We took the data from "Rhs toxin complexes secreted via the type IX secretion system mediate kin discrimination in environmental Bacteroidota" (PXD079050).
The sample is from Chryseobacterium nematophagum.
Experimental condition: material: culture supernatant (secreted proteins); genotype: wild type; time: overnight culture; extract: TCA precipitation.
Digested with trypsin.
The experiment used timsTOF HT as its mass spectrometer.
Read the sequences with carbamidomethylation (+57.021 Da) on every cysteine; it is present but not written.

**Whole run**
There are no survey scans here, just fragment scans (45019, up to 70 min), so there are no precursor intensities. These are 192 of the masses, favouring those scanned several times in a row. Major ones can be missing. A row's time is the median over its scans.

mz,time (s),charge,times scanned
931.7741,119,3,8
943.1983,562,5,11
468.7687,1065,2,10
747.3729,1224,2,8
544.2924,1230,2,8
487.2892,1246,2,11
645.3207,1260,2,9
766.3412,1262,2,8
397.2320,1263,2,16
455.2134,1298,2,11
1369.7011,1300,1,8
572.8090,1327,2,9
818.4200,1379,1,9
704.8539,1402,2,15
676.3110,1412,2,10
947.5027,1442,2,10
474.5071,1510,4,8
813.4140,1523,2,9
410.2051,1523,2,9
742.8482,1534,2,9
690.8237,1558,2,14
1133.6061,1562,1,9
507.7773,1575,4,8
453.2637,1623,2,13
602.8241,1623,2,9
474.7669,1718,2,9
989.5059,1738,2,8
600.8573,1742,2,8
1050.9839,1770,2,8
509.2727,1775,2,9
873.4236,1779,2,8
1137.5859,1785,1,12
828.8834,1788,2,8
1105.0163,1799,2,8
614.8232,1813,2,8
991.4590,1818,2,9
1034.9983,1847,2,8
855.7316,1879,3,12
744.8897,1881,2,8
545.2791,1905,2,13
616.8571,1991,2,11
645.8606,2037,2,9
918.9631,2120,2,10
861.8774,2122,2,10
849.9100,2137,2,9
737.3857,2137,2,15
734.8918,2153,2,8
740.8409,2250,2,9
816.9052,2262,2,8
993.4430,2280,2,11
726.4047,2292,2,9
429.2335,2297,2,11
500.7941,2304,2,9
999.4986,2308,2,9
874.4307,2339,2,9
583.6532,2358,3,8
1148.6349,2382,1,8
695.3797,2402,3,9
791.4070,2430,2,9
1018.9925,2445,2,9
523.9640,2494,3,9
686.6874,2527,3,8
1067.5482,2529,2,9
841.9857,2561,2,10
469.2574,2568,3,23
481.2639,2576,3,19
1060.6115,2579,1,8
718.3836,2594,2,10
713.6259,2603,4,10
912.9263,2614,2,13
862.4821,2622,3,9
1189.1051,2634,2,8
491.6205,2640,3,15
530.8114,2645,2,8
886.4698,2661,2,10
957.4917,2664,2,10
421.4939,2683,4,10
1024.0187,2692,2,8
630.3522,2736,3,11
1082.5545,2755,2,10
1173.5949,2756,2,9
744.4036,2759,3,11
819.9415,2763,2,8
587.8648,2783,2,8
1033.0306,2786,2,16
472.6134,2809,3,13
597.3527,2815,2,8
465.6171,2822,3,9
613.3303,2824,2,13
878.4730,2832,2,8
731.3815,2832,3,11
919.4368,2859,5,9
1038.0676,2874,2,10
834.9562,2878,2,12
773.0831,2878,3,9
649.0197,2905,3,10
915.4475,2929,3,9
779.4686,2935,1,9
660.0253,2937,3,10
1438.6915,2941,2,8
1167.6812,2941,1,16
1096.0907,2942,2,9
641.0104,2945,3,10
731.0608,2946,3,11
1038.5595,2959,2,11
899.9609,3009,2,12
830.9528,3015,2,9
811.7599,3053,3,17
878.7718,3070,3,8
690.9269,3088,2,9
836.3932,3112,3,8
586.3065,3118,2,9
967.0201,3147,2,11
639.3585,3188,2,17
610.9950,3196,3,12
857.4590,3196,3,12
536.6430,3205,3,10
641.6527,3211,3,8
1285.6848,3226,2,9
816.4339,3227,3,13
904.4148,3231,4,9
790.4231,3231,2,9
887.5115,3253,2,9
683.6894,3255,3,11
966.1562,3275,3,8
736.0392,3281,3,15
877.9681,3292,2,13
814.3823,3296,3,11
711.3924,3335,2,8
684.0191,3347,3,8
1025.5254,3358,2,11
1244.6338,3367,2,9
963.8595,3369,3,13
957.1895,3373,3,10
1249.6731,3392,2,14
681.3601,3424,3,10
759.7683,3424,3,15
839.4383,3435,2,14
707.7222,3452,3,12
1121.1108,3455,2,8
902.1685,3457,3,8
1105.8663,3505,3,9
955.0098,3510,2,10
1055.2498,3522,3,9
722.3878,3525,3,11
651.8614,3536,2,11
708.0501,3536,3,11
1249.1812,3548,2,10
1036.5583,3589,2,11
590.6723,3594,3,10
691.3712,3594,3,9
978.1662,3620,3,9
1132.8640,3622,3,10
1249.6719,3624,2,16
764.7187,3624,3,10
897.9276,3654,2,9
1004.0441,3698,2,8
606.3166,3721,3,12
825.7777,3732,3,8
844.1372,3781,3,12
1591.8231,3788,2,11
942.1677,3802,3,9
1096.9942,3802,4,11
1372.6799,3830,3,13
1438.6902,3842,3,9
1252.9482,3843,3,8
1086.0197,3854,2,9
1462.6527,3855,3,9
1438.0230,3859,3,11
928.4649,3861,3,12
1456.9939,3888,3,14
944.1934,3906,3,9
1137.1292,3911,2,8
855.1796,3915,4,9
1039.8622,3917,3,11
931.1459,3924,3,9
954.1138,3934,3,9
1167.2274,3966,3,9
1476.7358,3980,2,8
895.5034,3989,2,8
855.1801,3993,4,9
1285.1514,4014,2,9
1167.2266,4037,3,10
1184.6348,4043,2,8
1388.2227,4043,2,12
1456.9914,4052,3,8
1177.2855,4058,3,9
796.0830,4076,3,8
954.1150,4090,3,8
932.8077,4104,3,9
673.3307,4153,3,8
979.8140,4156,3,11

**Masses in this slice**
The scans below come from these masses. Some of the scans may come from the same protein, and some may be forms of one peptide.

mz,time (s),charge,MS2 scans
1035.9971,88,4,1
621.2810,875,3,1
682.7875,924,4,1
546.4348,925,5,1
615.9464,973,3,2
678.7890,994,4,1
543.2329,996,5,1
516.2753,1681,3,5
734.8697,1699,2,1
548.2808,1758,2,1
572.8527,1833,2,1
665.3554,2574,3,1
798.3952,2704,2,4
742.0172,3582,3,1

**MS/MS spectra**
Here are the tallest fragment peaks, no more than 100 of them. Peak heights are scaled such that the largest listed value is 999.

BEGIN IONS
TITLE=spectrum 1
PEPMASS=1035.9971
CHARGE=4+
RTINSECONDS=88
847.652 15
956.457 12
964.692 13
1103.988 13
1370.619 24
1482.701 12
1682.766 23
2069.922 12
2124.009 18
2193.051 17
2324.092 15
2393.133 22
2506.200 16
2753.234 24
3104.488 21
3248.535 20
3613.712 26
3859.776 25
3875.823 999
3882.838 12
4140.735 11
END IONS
Explained peaks: none made
Interpretation: unidentified

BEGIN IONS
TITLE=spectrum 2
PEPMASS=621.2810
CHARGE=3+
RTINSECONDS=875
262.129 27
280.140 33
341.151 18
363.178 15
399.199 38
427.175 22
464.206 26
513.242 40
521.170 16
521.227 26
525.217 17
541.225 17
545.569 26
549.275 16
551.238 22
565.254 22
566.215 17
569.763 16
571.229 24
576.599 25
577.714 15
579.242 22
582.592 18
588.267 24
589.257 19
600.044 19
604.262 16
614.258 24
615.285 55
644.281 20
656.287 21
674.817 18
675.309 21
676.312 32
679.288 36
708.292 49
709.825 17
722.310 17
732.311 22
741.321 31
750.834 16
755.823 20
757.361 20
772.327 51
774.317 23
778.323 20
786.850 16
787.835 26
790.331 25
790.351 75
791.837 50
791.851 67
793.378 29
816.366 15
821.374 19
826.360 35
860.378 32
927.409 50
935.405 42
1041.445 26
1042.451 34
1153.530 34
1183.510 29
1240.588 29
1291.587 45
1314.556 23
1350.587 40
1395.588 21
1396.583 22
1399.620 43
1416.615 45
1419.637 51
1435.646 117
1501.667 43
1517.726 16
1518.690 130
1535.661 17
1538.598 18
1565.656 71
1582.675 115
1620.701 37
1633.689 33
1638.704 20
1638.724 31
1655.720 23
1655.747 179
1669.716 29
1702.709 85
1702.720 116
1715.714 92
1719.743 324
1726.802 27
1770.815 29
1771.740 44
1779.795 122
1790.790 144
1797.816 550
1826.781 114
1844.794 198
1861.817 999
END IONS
Explained peaks:
y3: 399.199
y4: 513.242
y5: 676.312
y6: 790.351
y7: 927.409
y7++: 464.206
y8: 1041.445
y8++: 521.227
y10: 1291.587
y11++: 674.817
y12: 1435.646
y13: 1582.675
y13++: 791.837
y14: 1719.743
y14++: 860.378
y15: 1790.790
b3: 280.140
b4: 427.175
b6: 571.229
b7: 708.292
b8: 821.374
b9: 935.405
b13++: 732.311
b15: 1715.714
y6-H2O: 772.327
y12-NH3++: 709.825
y13-CH4SO: 1518.690
y13-NH3: 1565.656
y14-CH4SO: 1655.747
y14-NH3: 1702.709
b3-H2O: 262.129
b4-CH4SO: 363.178
b13-CH4SO: 1399.620
a8: 793.378
prec-H2O+++: 615.285
prec: 1861.817
y8 isotope: 1042.451
Interpretation: AAHM[Oxidation]SGHLNHNYNHDK (prob. 0.99)

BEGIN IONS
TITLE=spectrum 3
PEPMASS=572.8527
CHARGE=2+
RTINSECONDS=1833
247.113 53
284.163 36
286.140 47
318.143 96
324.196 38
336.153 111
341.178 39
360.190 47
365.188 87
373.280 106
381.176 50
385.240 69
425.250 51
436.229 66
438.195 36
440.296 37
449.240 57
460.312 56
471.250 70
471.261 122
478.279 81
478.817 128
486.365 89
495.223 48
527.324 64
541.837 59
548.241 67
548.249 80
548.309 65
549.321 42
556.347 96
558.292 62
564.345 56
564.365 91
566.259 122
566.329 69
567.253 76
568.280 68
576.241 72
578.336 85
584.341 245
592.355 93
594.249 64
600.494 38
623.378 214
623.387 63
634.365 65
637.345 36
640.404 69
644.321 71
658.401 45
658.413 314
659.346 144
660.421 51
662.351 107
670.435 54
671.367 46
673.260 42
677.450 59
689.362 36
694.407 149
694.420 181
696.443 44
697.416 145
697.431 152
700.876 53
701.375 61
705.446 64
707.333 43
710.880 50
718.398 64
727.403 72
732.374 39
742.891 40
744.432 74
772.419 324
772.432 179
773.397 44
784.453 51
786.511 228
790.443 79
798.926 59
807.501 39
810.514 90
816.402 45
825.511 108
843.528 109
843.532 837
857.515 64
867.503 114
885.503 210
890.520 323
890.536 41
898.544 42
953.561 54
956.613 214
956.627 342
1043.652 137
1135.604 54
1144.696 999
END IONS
Explained peaks:
y3: 373.280
y4: 486.365
y6: 658.413
y7: 786.511
y8: 843.528
y9: 956.613
y10: 1043.652
b8: 772.419
b9: 885.503
y6-H2O: 640.404
y7-NH3++: 385.240
y8-H2O: 825.511
b3-H2O: 284.163
b4-H2O: 341.178
prec: 1144.696
int GDI: 286.140
Interpretation: TSIGKGDILLK (prob. 0.99)

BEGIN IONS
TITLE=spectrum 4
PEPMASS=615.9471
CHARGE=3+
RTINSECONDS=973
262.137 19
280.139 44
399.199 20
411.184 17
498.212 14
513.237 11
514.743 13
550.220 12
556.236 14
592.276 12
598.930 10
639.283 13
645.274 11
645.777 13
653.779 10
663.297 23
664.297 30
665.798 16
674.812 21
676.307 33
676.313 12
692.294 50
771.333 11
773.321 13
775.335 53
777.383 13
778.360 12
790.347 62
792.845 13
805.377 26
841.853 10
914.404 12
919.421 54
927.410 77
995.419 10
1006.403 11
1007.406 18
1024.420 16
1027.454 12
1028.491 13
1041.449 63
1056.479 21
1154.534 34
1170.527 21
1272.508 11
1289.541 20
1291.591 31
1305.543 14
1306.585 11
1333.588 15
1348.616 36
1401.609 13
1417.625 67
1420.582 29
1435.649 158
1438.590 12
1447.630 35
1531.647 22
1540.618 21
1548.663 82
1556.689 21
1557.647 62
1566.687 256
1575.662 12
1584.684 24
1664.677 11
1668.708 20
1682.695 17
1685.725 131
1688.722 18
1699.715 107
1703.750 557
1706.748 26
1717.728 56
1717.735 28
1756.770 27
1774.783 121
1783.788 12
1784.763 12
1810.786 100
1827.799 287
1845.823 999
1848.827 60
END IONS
Relative to scan 2, this peptide measures about 16.00 Da lighter. Shared peaks include that scan's y4, y5, y6, y7, y8, y10, y11++ and y12. Moved by the same mass: that scan's b4 to 411.184, b7 to 692.294, b8 to 805.377, b9 to 919.421, b15 to 1699.715.
Explained peaks:
y2: 262.137
y3: 399.199
y4: 513.237
y5: 676.307
y6: 790.347
y7: 927.410
y8: 1041.449
y9: 1154.534
y10: 1291.591
y11: 1348.616
y11++: 674.812
y12: 1435.649
y13: 1566.687
y14: 1703.750
y15: 1774.783
b3: 280.139
b4: 411.184
b5: 498.212
b7: 692.294
b8: 805.377
b9: 919.421
b10: 1056.479
b11: 1170.527
b12: 1333.588
b13: 1447.630
b14: 1584.684
b14++: 792.845
b15: 1699.715
y6-NH3: 773.321
y8-NH3: 1024.420
y11-H2O++: 665.798
y12-H2O: 1417.625
y13-H2O: 1548.663
y13-NH3++: 775.335
y14-H2O: 1685.725
y15-H2O: 1756.770
b15-NH3: 1682.695
b15-NH3++: 841.853
a7: 664.297
a8: 777.383
a10: 1028.491
a14: 1556.689
prec: 1845.823
Interpretation: AAHMSGHLNHNYNHDK (prob. 0.99)

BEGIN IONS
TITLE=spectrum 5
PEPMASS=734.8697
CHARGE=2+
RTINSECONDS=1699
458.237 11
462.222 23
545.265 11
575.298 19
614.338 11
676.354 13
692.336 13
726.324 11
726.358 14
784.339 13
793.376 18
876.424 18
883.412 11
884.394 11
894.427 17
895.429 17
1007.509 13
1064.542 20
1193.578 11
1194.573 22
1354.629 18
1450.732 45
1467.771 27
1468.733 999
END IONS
Explained peaks:
y4: 462.222
y5: 575.298
y6: 676.354
b4: 458.237
b5: 545.265
b6: 692.336
b7: 793.376
b8: 894.427
b9: 1007.509
b10: 1064.542
b11: 1193.578
b8-H2O: 876.424
prec-NH3++: 726.358
prec: 1468.733
b8 isotope: 895.429
Interpretation: SRVDSFTTIGEEK (prob. 0.90)

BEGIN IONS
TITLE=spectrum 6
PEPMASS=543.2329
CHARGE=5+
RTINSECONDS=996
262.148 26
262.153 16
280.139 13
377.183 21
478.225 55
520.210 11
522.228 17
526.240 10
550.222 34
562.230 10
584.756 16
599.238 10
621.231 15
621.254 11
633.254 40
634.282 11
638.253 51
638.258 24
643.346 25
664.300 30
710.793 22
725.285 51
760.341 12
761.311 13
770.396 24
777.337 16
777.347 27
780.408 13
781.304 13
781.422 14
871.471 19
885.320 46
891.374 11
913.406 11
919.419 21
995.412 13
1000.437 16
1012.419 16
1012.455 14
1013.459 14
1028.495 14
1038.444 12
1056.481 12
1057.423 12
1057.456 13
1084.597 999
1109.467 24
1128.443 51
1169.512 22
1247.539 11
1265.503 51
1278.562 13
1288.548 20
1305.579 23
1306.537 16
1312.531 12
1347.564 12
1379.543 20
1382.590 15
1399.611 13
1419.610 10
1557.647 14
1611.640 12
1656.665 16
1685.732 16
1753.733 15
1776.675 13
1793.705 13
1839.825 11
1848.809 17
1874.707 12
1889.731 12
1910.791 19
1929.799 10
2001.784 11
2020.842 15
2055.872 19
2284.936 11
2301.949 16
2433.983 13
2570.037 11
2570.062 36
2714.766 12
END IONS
Relative to scan 4, this peptide measures about 866.31 Da heavier. Shared peaks include that scan's b3, b9 and b10. Shifted by that mass: that scan's y2 to 1128.443 (y9 here), y3 to 1265.503 (y10 here), y4 to 1379.543 (y11 here), y6 to 1656.665 (y13 here), y7 to 1793.705 (y14 here).
Explained peaks:
y2: 262.153
y3: 377.183
y4: 478.225
y5: 638.258
y6: 725.285
y7: 885.320
y9: 1128.443
y10: 1265.503
y10++: 633.254
y11: 1379.543
y13: 1656.665
y14: 1793.705
y16: 2020.842
y19: 2301.949
y21: 2570.037
b3: 280.139
b9: 919.419
b10: 1056.481
y5-NH3: 621.231
y8-H2O: 995.412
y14-NH3: 1776.675
y15-H2O: 1889.731
y19-NH3: 2284.936
y22-NH3++: 1312.531
b21-NH3: 2433.983
Interpretation: AAHMSGHLNHNYNHDKCSCTDSR (prob. 0.99)

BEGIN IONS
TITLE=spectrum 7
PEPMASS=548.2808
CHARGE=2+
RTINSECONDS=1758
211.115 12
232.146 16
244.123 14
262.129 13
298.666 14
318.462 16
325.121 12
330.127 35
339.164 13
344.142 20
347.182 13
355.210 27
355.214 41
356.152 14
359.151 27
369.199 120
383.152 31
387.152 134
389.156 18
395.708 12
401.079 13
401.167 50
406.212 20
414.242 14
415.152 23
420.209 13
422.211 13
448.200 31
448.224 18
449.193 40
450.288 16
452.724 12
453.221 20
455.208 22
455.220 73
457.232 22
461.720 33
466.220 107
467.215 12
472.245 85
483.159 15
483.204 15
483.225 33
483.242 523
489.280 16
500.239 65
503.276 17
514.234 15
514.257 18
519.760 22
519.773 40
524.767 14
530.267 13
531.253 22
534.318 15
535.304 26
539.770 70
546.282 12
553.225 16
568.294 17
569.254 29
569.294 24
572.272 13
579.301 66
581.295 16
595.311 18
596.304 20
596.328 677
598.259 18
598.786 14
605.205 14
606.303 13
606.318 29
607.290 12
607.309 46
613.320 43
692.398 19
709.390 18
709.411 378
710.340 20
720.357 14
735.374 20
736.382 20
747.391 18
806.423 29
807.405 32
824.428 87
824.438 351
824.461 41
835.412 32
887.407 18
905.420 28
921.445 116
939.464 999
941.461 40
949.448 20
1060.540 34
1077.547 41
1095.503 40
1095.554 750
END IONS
Explained peaks:
y3: 369.199
y4: 483.242
y5: 596.328
y5++: 298.666
y6: 709.411
y6++: 355.210
y7: 824.438
y8: 939.464
y9++: 519.773
b4: 387.152
b5: 500.239
b6: 613.320
b9: 921.445
y4-NH3: 466.220
y5-NH3: 579.301
y7-NH3: 807.405
y8-NH3++: 461.720
b5-NH3: 483.204
b6-H2O: 595.311
b7-NH3: 710.340
prec-NH3++: 539.770
prec: 1095.554
int VDN[Deamidated]: 330.127
int DN[Deamidated]LL: 457.232
Interpretation: GVDN[Deamidated]LLNHGR (prob. 0.99)

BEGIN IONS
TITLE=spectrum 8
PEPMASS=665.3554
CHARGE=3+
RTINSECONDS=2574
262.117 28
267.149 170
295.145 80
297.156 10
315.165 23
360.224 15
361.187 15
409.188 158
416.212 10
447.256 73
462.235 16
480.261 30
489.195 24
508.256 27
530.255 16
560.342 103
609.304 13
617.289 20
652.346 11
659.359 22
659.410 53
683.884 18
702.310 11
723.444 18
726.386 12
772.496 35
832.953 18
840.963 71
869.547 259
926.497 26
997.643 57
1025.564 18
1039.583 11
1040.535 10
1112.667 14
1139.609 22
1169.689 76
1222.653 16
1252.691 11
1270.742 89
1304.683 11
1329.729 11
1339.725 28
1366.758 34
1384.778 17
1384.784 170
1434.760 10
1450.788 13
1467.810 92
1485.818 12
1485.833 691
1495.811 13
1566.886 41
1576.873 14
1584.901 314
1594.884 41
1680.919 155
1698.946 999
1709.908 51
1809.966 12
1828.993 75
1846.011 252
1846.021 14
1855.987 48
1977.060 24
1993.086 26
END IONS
Explained peaks: none made
Interpretation: no confident match
Seems to contain ions of: FFNVTNTGDKPLVLSNVK, charge 3, m/z 665.03; its peaks: b2 295.145, y3 360.224, b3 409.188, y4 447.256, b4 508.256, y5 560.342, b5 609.304, y6 659.410, y7 772.496, y8 869.547, y9 997.643, y10 1112.667, y11 1169.689, y12 1270.742, y13 1384.778, y14 1485.833, y15 1584.901, y16 1698.946, y17 1846.011

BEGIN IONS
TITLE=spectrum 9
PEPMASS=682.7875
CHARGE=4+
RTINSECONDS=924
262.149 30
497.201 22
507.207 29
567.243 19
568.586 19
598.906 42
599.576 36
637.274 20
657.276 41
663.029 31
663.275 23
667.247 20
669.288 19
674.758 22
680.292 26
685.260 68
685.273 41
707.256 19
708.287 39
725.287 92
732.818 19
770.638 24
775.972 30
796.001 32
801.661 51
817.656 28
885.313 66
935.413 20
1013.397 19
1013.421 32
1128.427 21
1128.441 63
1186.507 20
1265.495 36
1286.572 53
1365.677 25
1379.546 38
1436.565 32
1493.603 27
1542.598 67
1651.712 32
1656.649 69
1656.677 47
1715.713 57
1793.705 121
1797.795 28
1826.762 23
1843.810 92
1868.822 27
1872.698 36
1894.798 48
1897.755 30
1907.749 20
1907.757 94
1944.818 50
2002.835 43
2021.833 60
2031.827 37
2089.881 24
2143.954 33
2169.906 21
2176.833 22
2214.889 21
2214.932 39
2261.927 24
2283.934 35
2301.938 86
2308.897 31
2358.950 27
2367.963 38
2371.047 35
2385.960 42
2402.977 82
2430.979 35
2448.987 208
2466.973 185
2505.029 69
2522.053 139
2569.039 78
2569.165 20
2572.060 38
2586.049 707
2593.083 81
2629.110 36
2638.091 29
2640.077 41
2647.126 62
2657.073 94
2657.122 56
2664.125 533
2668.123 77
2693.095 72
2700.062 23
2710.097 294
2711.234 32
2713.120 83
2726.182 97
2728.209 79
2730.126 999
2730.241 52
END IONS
Compared with scan 6, the neutral mass is about 15.99 Da heavier. Recurring here: that scan's y6, y7, y9, y10, y11, y13, y14 and y19. Moved by the same mass: scan 6's b9 to 935.413, y21 to 2586.049.
Explained peaks:
y2: 262.149
y6: 725.287
y7: 885.313
y8: 1013.421
y8++: 507.207
y9: 1128.441
y10: 1265.495
y11: 1379.546
y12: 1542.598
y13: 1656.649
y14: 1793.705
y15: 1907.749
y18: 2214.932
y19: 2301.938
y20: 2448.987
y21: 2586.049
y22: 2657.073
b7: 708.287
b9: 935.413
b11: 1186.507
b15: 1715.713
b16: 1843.810
b21: 2466.973
y16-H2O: 2002.835
y19-H2O: 2283.934
y20-H2O: 2430.979
y21-CH4SO: 2522.053
y21-NH3: 2569.039
y22-CH4SO: 2593.083
y22-NH3: 2640.077
b15-CH4SO: 1651.712
b16-NH3: 1826.762
b21-CH4SO: 2402.977
a7: 680.292
Interpretation: AAHM[Oxidation]SGHLNHNYNHDKCSCTDSR (prob. 0.99)

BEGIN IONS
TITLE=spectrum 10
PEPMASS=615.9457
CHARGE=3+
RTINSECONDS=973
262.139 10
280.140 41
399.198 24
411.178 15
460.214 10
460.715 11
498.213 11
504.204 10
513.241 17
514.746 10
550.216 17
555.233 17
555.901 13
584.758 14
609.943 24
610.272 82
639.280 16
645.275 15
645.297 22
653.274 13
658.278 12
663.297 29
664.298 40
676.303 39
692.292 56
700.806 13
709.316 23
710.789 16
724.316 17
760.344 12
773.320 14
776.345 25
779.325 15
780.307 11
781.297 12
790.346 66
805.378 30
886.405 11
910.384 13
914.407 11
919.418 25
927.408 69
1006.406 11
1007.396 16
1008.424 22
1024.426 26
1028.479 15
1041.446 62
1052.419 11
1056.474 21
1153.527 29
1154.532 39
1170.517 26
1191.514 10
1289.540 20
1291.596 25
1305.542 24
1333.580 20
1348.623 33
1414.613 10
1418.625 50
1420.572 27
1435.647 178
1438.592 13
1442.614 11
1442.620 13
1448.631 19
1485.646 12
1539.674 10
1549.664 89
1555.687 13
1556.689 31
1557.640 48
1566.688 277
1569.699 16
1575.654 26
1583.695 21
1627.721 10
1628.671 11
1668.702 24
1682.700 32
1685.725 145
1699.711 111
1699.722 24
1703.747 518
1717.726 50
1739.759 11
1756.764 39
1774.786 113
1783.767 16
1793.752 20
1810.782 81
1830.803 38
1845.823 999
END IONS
The same precursor as scan 4 and at about the same time. The peaks in common include scan 4's y8, y9, y10, y11, y12, y13, y14 and y15.
Explained peaks:
y2: 262.139
y3: 399.198
y4: 513.241
y5: 676.303
y6: 790.346
y7: 927.408
y8: 1041.446
y9: 1154.532
y10: 1291.596
y11: 1348.623
y12: 1435.647
y13: 1566.688
y14: 1703.747
y15: 1774.786
b3: 280.140
b4: 411.178
b5: 498.213
b6: 555.233
b7: 692.292
b8: 805.378
b9: 919.418
b9++: 460.214
b10: 1056.474
b11: 1170.517
b12: 1333.580
b13++: 724.316
b15: 1699.711
y6-NH3: 773.320
y7-NH3: 910.384
y8-NH3: 1024.426
y12-NH3: 1418.625
y12-H2O++: 709.316
y13-NH3: 1549.664
y14-H2O: 1685.725
y15-H2O: 1756.764
b15-NH3: 1682.700
a7: 664.298
a10: 1028.479
prec-H2O+++: 609.943
prec-NH3+++: 610.272
prec: 1845.823
b9++ isotope: 460.715
Interpretation: AAHMSGHLNHNYNHDK (prob. 0.99)

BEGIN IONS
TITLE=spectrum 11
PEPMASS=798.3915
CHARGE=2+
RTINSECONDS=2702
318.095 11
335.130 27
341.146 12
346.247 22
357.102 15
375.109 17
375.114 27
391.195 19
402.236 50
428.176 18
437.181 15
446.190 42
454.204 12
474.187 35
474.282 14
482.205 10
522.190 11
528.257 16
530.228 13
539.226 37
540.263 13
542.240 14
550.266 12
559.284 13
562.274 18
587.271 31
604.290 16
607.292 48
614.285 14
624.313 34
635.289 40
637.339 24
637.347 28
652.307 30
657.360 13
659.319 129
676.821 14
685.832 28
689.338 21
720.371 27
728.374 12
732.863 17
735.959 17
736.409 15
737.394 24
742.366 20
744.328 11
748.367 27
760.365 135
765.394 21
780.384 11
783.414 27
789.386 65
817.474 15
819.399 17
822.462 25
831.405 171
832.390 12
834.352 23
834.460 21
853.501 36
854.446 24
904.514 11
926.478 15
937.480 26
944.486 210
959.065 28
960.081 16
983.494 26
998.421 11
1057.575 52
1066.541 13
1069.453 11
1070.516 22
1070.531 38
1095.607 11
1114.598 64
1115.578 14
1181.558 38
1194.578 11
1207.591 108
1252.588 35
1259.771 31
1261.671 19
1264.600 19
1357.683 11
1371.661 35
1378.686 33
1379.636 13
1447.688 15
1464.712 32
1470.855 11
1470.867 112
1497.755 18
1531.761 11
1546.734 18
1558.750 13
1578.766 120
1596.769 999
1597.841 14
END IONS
Explained peaks:
y4: 402.236
y5: 562.274
y6: 659.319
y7: 760.365
y8: 831.405
y9: 944.486
y10: 1057.575
y11: 1114.598
y12: 1261.671
b4: 482.205
b5: 539.226
b6: 652.307
b7: 765.394
b9: 937.480
b11: 1194.578
y7-H2O: 742.366
y9-H2O: 926.478
y13-H2O: 1357.683
b6-NH3: 635.289
b7-NH3: 748.367
b8-NH3: 819.399
a6: 624.313
prec-H2O++: 789.386
Interpretation: GYNFGILATPCPGTK (prob. 0.90)
Likely interfering peptide: SDDGVLVAYPNPAKDYLIIKAK, charge 3, m/z 797.44; its peaks: b3 318.095, y3 346.247, b4 375.114, b5 474.187, b6 587.271, y11 1259.771, y13 1470.867

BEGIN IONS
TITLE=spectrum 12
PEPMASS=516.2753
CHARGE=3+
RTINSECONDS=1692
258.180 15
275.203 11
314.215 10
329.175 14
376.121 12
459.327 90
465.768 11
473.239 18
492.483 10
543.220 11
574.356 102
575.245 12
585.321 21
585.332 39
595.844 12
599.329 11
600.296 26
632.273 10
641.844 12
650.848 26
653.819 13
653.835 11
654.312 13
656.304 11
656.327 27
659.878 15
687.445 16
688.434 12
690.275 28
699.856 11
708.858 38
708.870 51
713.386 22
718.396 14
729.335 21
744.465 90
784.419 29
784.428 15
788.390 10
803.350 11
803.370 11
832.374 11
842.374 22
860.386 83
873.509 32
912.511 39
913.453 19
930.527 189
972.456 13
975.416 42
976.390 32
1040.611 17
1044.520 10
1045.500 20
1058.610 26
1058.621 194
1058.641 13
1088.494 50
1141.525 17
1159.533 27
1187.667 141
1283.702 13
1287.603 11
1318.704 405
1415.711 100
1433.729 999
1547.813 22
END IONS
Explained peaks:
y2: 275.203
y4: 459.327
y5: 574.356
y6: 687.445
y7: 744.465
y8: 873.509
y9: 930.527
y9++: 465.768
y10: 1058.621
y11: 1187.667
y12: 1318.704
y13: 1433.729
b7: 803.370
b8: 860.386
b10: 1088.494
y2-NH3: 258.180
y9-H2O: 912.511
y10-H2O: 1040.611
y11-H2O++: 585.332
y12-H2O++: 650.848
y13-H2O: 1415.711
y13-NH3++: 708.858
b6-H2O: 656.304
b8-H2O: 842.374
int DME: 376.121
Interpretation: IDMEKGEGLDLAKK (prob. 0.99)

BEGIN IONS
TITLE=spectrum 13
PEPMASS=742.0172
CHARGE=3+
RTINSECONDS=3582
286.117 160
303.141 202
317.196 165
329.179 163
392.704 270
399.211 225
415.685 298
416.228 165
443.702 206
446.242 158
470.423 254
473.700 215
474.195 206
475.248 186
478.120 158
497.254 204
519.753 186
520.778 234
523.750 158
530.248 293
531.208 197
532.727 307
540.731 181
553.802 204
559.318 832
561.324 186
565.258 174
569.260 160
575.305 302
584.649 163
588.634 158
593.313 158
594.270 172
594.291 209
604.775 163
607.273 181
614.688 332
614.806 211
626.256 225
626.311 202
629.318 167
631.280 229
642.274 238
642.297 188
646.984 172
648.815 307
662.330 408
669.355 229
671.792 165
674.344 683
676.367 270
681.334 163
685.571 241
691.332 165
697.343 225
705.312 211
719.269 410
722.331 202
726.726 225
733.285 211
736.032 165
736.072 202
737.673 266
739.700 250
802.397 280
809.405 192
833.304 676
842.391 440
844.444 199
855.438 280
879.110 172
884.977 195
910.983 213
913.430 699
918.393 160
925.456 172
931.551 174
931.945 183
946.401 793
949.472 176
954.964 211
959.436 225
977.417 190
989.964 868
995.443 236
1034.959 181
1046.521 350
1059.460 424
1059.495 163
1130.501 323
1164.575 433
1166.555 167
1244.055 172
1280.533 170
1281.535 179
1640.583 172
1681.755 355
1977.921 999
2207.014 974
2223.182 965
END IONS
Explained peaks:
y5: 575.305
y6: 662.330
y7: 809.405
b6: 719.269
b7: 833.304
b8: 946.401
b8++: 473.700
b9: 1059.460
b9++: 530.248
b10++: 594.270
b17: 1977.921
y14-NH3++: 802.397
a8: 918.393
Interpretation: KACEDDNLIQDLFSKAELD (prob. 0.99)

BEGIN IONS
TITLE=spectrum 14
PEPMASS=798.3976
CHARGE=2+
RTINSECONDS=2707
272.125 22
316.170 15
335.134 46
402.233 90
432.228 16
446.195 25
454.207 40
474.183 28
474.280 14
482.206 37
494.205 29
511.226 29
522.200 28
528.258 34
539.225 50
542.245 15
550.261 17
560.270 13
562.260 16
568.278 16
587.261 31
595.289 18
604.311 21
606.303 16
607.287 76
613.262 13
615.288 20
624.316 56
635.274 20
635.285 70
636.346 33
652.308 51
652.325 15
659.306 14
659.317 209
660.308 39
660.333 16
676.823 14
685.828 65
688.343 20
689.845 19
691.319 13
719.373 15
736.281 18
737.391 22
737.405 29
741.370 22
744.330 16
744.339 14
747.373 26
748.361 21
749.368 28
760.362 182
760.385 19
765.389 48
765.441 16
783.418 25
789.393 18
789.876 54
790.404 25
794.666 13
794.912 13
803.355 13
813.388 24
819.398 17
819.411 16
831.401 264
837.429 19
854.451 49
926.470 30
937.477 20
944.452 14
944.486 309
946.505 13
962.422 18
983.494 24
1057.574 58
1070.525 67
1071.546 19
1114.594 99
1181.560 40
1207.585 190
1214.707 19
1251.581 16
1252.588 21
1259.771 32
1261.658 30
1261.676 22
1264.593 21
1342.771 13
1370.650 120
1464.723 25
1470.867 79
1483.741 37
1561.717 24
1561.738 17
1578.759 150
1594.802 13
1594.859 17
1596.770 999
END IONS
Same precursor as scan 11 and at about the same time. The peaks in common include that scan's y5, y6, y7, y8, y9, y10, y11 and y12.
Explained peaks:
y4: 402.233
y5: 562.260
y6: 659.317
y7: 760.362
y8: 831.401
y9: 944.486
y10: 1057.574
y11: 1114.594
y12: 1261.658
b3: 335.134
b4: 482.206
b5: 539.225
b6: 652.308
b7: 765.389
b9: 937.477
y8-H2O: 813.388
y9-H2O: 926.470
b5-NH3: 522.200
b6-NH3: 635.285
b7-H2O: 747.373
b7-NH3: 748.361
b8-NH3: 819.398
a4: 454.207
a5: 511.226
a6: 624.316
prec-H2O++: 789.393
prec-NH3++: 789.876
Interpretation: GYNFGILATPCPGTK (prob. 0.99)

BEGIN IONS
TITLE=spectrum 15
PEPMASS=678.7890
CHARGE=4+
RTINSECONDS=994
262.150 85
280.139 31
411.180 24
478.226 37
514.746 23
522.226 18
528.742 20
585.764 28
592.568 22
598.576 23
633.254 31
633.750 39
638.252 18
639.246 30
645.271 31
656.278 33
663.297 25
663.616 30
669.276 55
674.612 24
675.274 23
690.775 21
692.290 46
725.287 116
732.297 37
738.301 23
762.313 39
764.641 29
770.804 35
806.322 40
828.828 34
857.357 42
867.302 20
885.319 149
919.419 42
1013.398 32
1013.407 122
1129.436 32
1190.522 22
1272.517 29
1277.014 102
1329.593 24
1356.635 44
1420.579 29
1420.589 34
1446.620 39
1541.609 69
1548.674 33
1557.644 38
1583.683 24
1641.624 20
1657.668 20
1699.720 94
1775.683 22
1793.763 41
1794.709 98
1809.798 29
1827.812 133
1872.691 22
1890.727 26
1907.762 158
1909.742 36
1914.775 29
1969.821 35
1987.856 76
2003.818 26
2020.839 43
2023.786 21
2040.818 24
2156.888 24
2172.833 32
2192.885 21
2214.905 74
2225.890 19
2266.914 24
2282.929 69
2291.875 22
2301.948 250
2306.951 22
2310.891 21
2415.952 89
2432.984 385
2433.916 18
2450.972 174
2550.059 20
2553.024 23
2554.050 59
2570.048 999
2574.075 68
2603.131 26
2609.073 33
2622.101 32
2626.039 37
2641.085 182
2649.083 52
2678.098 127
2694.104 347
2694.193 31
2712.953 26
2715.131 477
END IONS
Same neutral mass as scan 6, at another charge and at about the same time. Shared peaks include scan 6's y4, y5, y6, y7, y10++, y16, y19 and y21.
Explained peaks:
y2: 262.150
y4: 478.226
y5: 638.252
y6: 725.287
y7: 885.319
y8: 1013.407
y10++: 633.254
y13++: 828.828
y14+++: 598.576
y15: 1907.762
y16: 2020.839
y18: 2214.905
y19: 2301.948
y20: 2432.984
y21: 2570.048
y21+++: 857.357
y22: 2641.085
b3: 280.139
b4: 411.180
b7: 692.290
b9: 919.419
b10++: 528.742
b11++: 585.764
b15: 1699.720
b16: 1827.812
b17: 1987.856
b21: 2450.972
y7-H2O: 867.302
y14-H2O: 1775.683
y15-NH3: 1890.727
y16-NH3: 2003.818
y20-NH3: 2415.952
y21-NH3: 2553.024
y21-NH3++: 1277.014
b16-H2O: 1809.798
b17-H2O: 1969.821
Interpretation: AAHMSGHLNHNYNHDKCSCTDSR (prob. 0.99)

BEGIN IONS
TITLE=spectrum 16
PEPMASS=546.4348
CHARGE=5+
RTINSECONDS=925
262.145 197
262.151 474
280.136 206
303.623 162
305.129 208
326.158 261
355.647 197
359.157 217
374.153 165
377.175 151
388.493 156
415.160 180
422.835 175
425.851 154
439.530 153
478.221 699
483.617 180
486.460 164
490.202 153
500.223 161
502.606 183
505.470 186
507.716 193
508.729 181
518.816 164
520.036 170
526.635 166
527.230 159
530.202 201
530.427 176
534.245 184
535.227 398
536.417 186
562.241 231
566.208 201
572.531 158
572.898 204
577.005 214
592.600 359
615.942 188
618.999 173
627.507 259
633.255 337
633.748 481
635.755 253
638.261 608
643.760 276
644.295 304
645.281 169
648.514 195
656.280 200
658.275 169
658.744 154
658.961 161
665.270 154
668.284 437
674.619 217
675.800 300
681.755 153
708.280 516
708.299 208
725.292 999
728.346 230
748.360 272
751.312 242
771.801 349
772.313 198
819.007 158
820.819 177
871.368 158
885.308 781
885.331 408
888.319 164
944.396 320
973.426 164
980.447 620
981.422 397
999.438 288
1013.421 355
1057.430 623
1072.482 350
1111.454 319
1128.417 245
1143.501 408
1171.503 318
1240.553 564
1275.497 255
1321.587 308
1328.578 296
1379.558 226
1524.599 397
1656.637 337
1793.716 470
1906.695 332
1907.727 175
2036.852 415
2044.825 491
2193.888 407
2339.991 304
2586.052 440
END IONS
The same neutral mass as scan 9, in a different charge state and at about the same time. Shared peaks include that scan's y6, y7, y8, y11, y13, y14, y15 and y21.
Explained peaks:
y2: 262.151
y3: 377.175
y4: 478.221
y5: 638.261
y6: 725.292
y7: 885.308
y8: 1013.421
y10++: 633.255
y11: 1379.558
y12++: 771.801
y13: 1656.637
y14: 1793.716
y15: 1907.727
y21: 2586.052
b3: 280.136
b7: 708.280
b10: 1072.482
y11-NH3++: 681.755
y12-H2O: 1524.599
int YNHD: 530.202
Interpretation: AAHM[Oxidation]SGHLNHNYNHDKCSCTDSR (prob. 0.99)

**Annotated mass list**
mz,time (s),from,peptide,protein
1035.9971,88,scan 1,unknown,-
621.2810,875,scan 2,AAHM[Oxidation]SGHLNHNYNHDK,TonB C-terminal domain-containing protein (A0A3M7L9B7)
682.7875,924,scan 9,AAHM[Oxidation]SGHLNHNYNHDKCSCTDSR,TonB C-terminal domain-containing protein (A0A3M7L9B7)
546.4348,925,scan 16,AAHM[Oxidation]SGHLNHNYNHDKCSCTDSR,TonB C-terminal domain-containing protein (A0A3M7L9B7)
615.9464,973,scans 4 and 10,AAHMSGHLNHNYNHDK,TonB C-terminal domain-containing protein (A0A3M7L9B7)
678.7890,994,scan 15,AAHMSGHLNHNYNHDKCSCTDSR,TonB C-terminal domain-containing protein (A0A3M7L9B7)
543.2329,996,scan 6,AAHMSGHLNHNYNHDKCSCTDSR,TonB C-terminal domain-containing protein (A0A3M7L9B7)
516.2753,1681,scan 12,IDMEKGEGLDLAKK,Thioredoxin family protein (A0A3M7LBY7)
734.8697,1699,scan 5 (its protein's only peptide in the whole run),SRVDSFTTIGEEK,3-deoxy-8-phosphooctulonate synthase (A0A3M7THV5) (rests on one peptide)
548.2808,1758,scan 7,GVDN[Deamidated]LLNHGR,Porin family protein (A0A3M7TJD5)
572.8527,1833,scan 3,TSIGKGDILLK,Bifunctional NAD pyrophosphatase/5'-nucleotidase (A0A3M7L8C7)
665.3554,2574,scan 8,unknown,-
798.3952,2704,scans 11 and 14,GYNFGILATPCPGTK,TonB C-terminal domain-containing protein (A0A3M7L9B7)
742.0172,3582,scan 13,KACEDDNLIQDLFSKAELD,Immunity protein 51 (A0A3M7L7Z2)

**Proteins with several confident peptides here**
- Scans 2, 4, 6, 9, 10, 11, 14, 15 and 16: 3 peptides of TonB C-terminal domain-containing protein (D1632_05795, A0A3M7L9B7). These scans cover residues 97-134 of its 387 residues.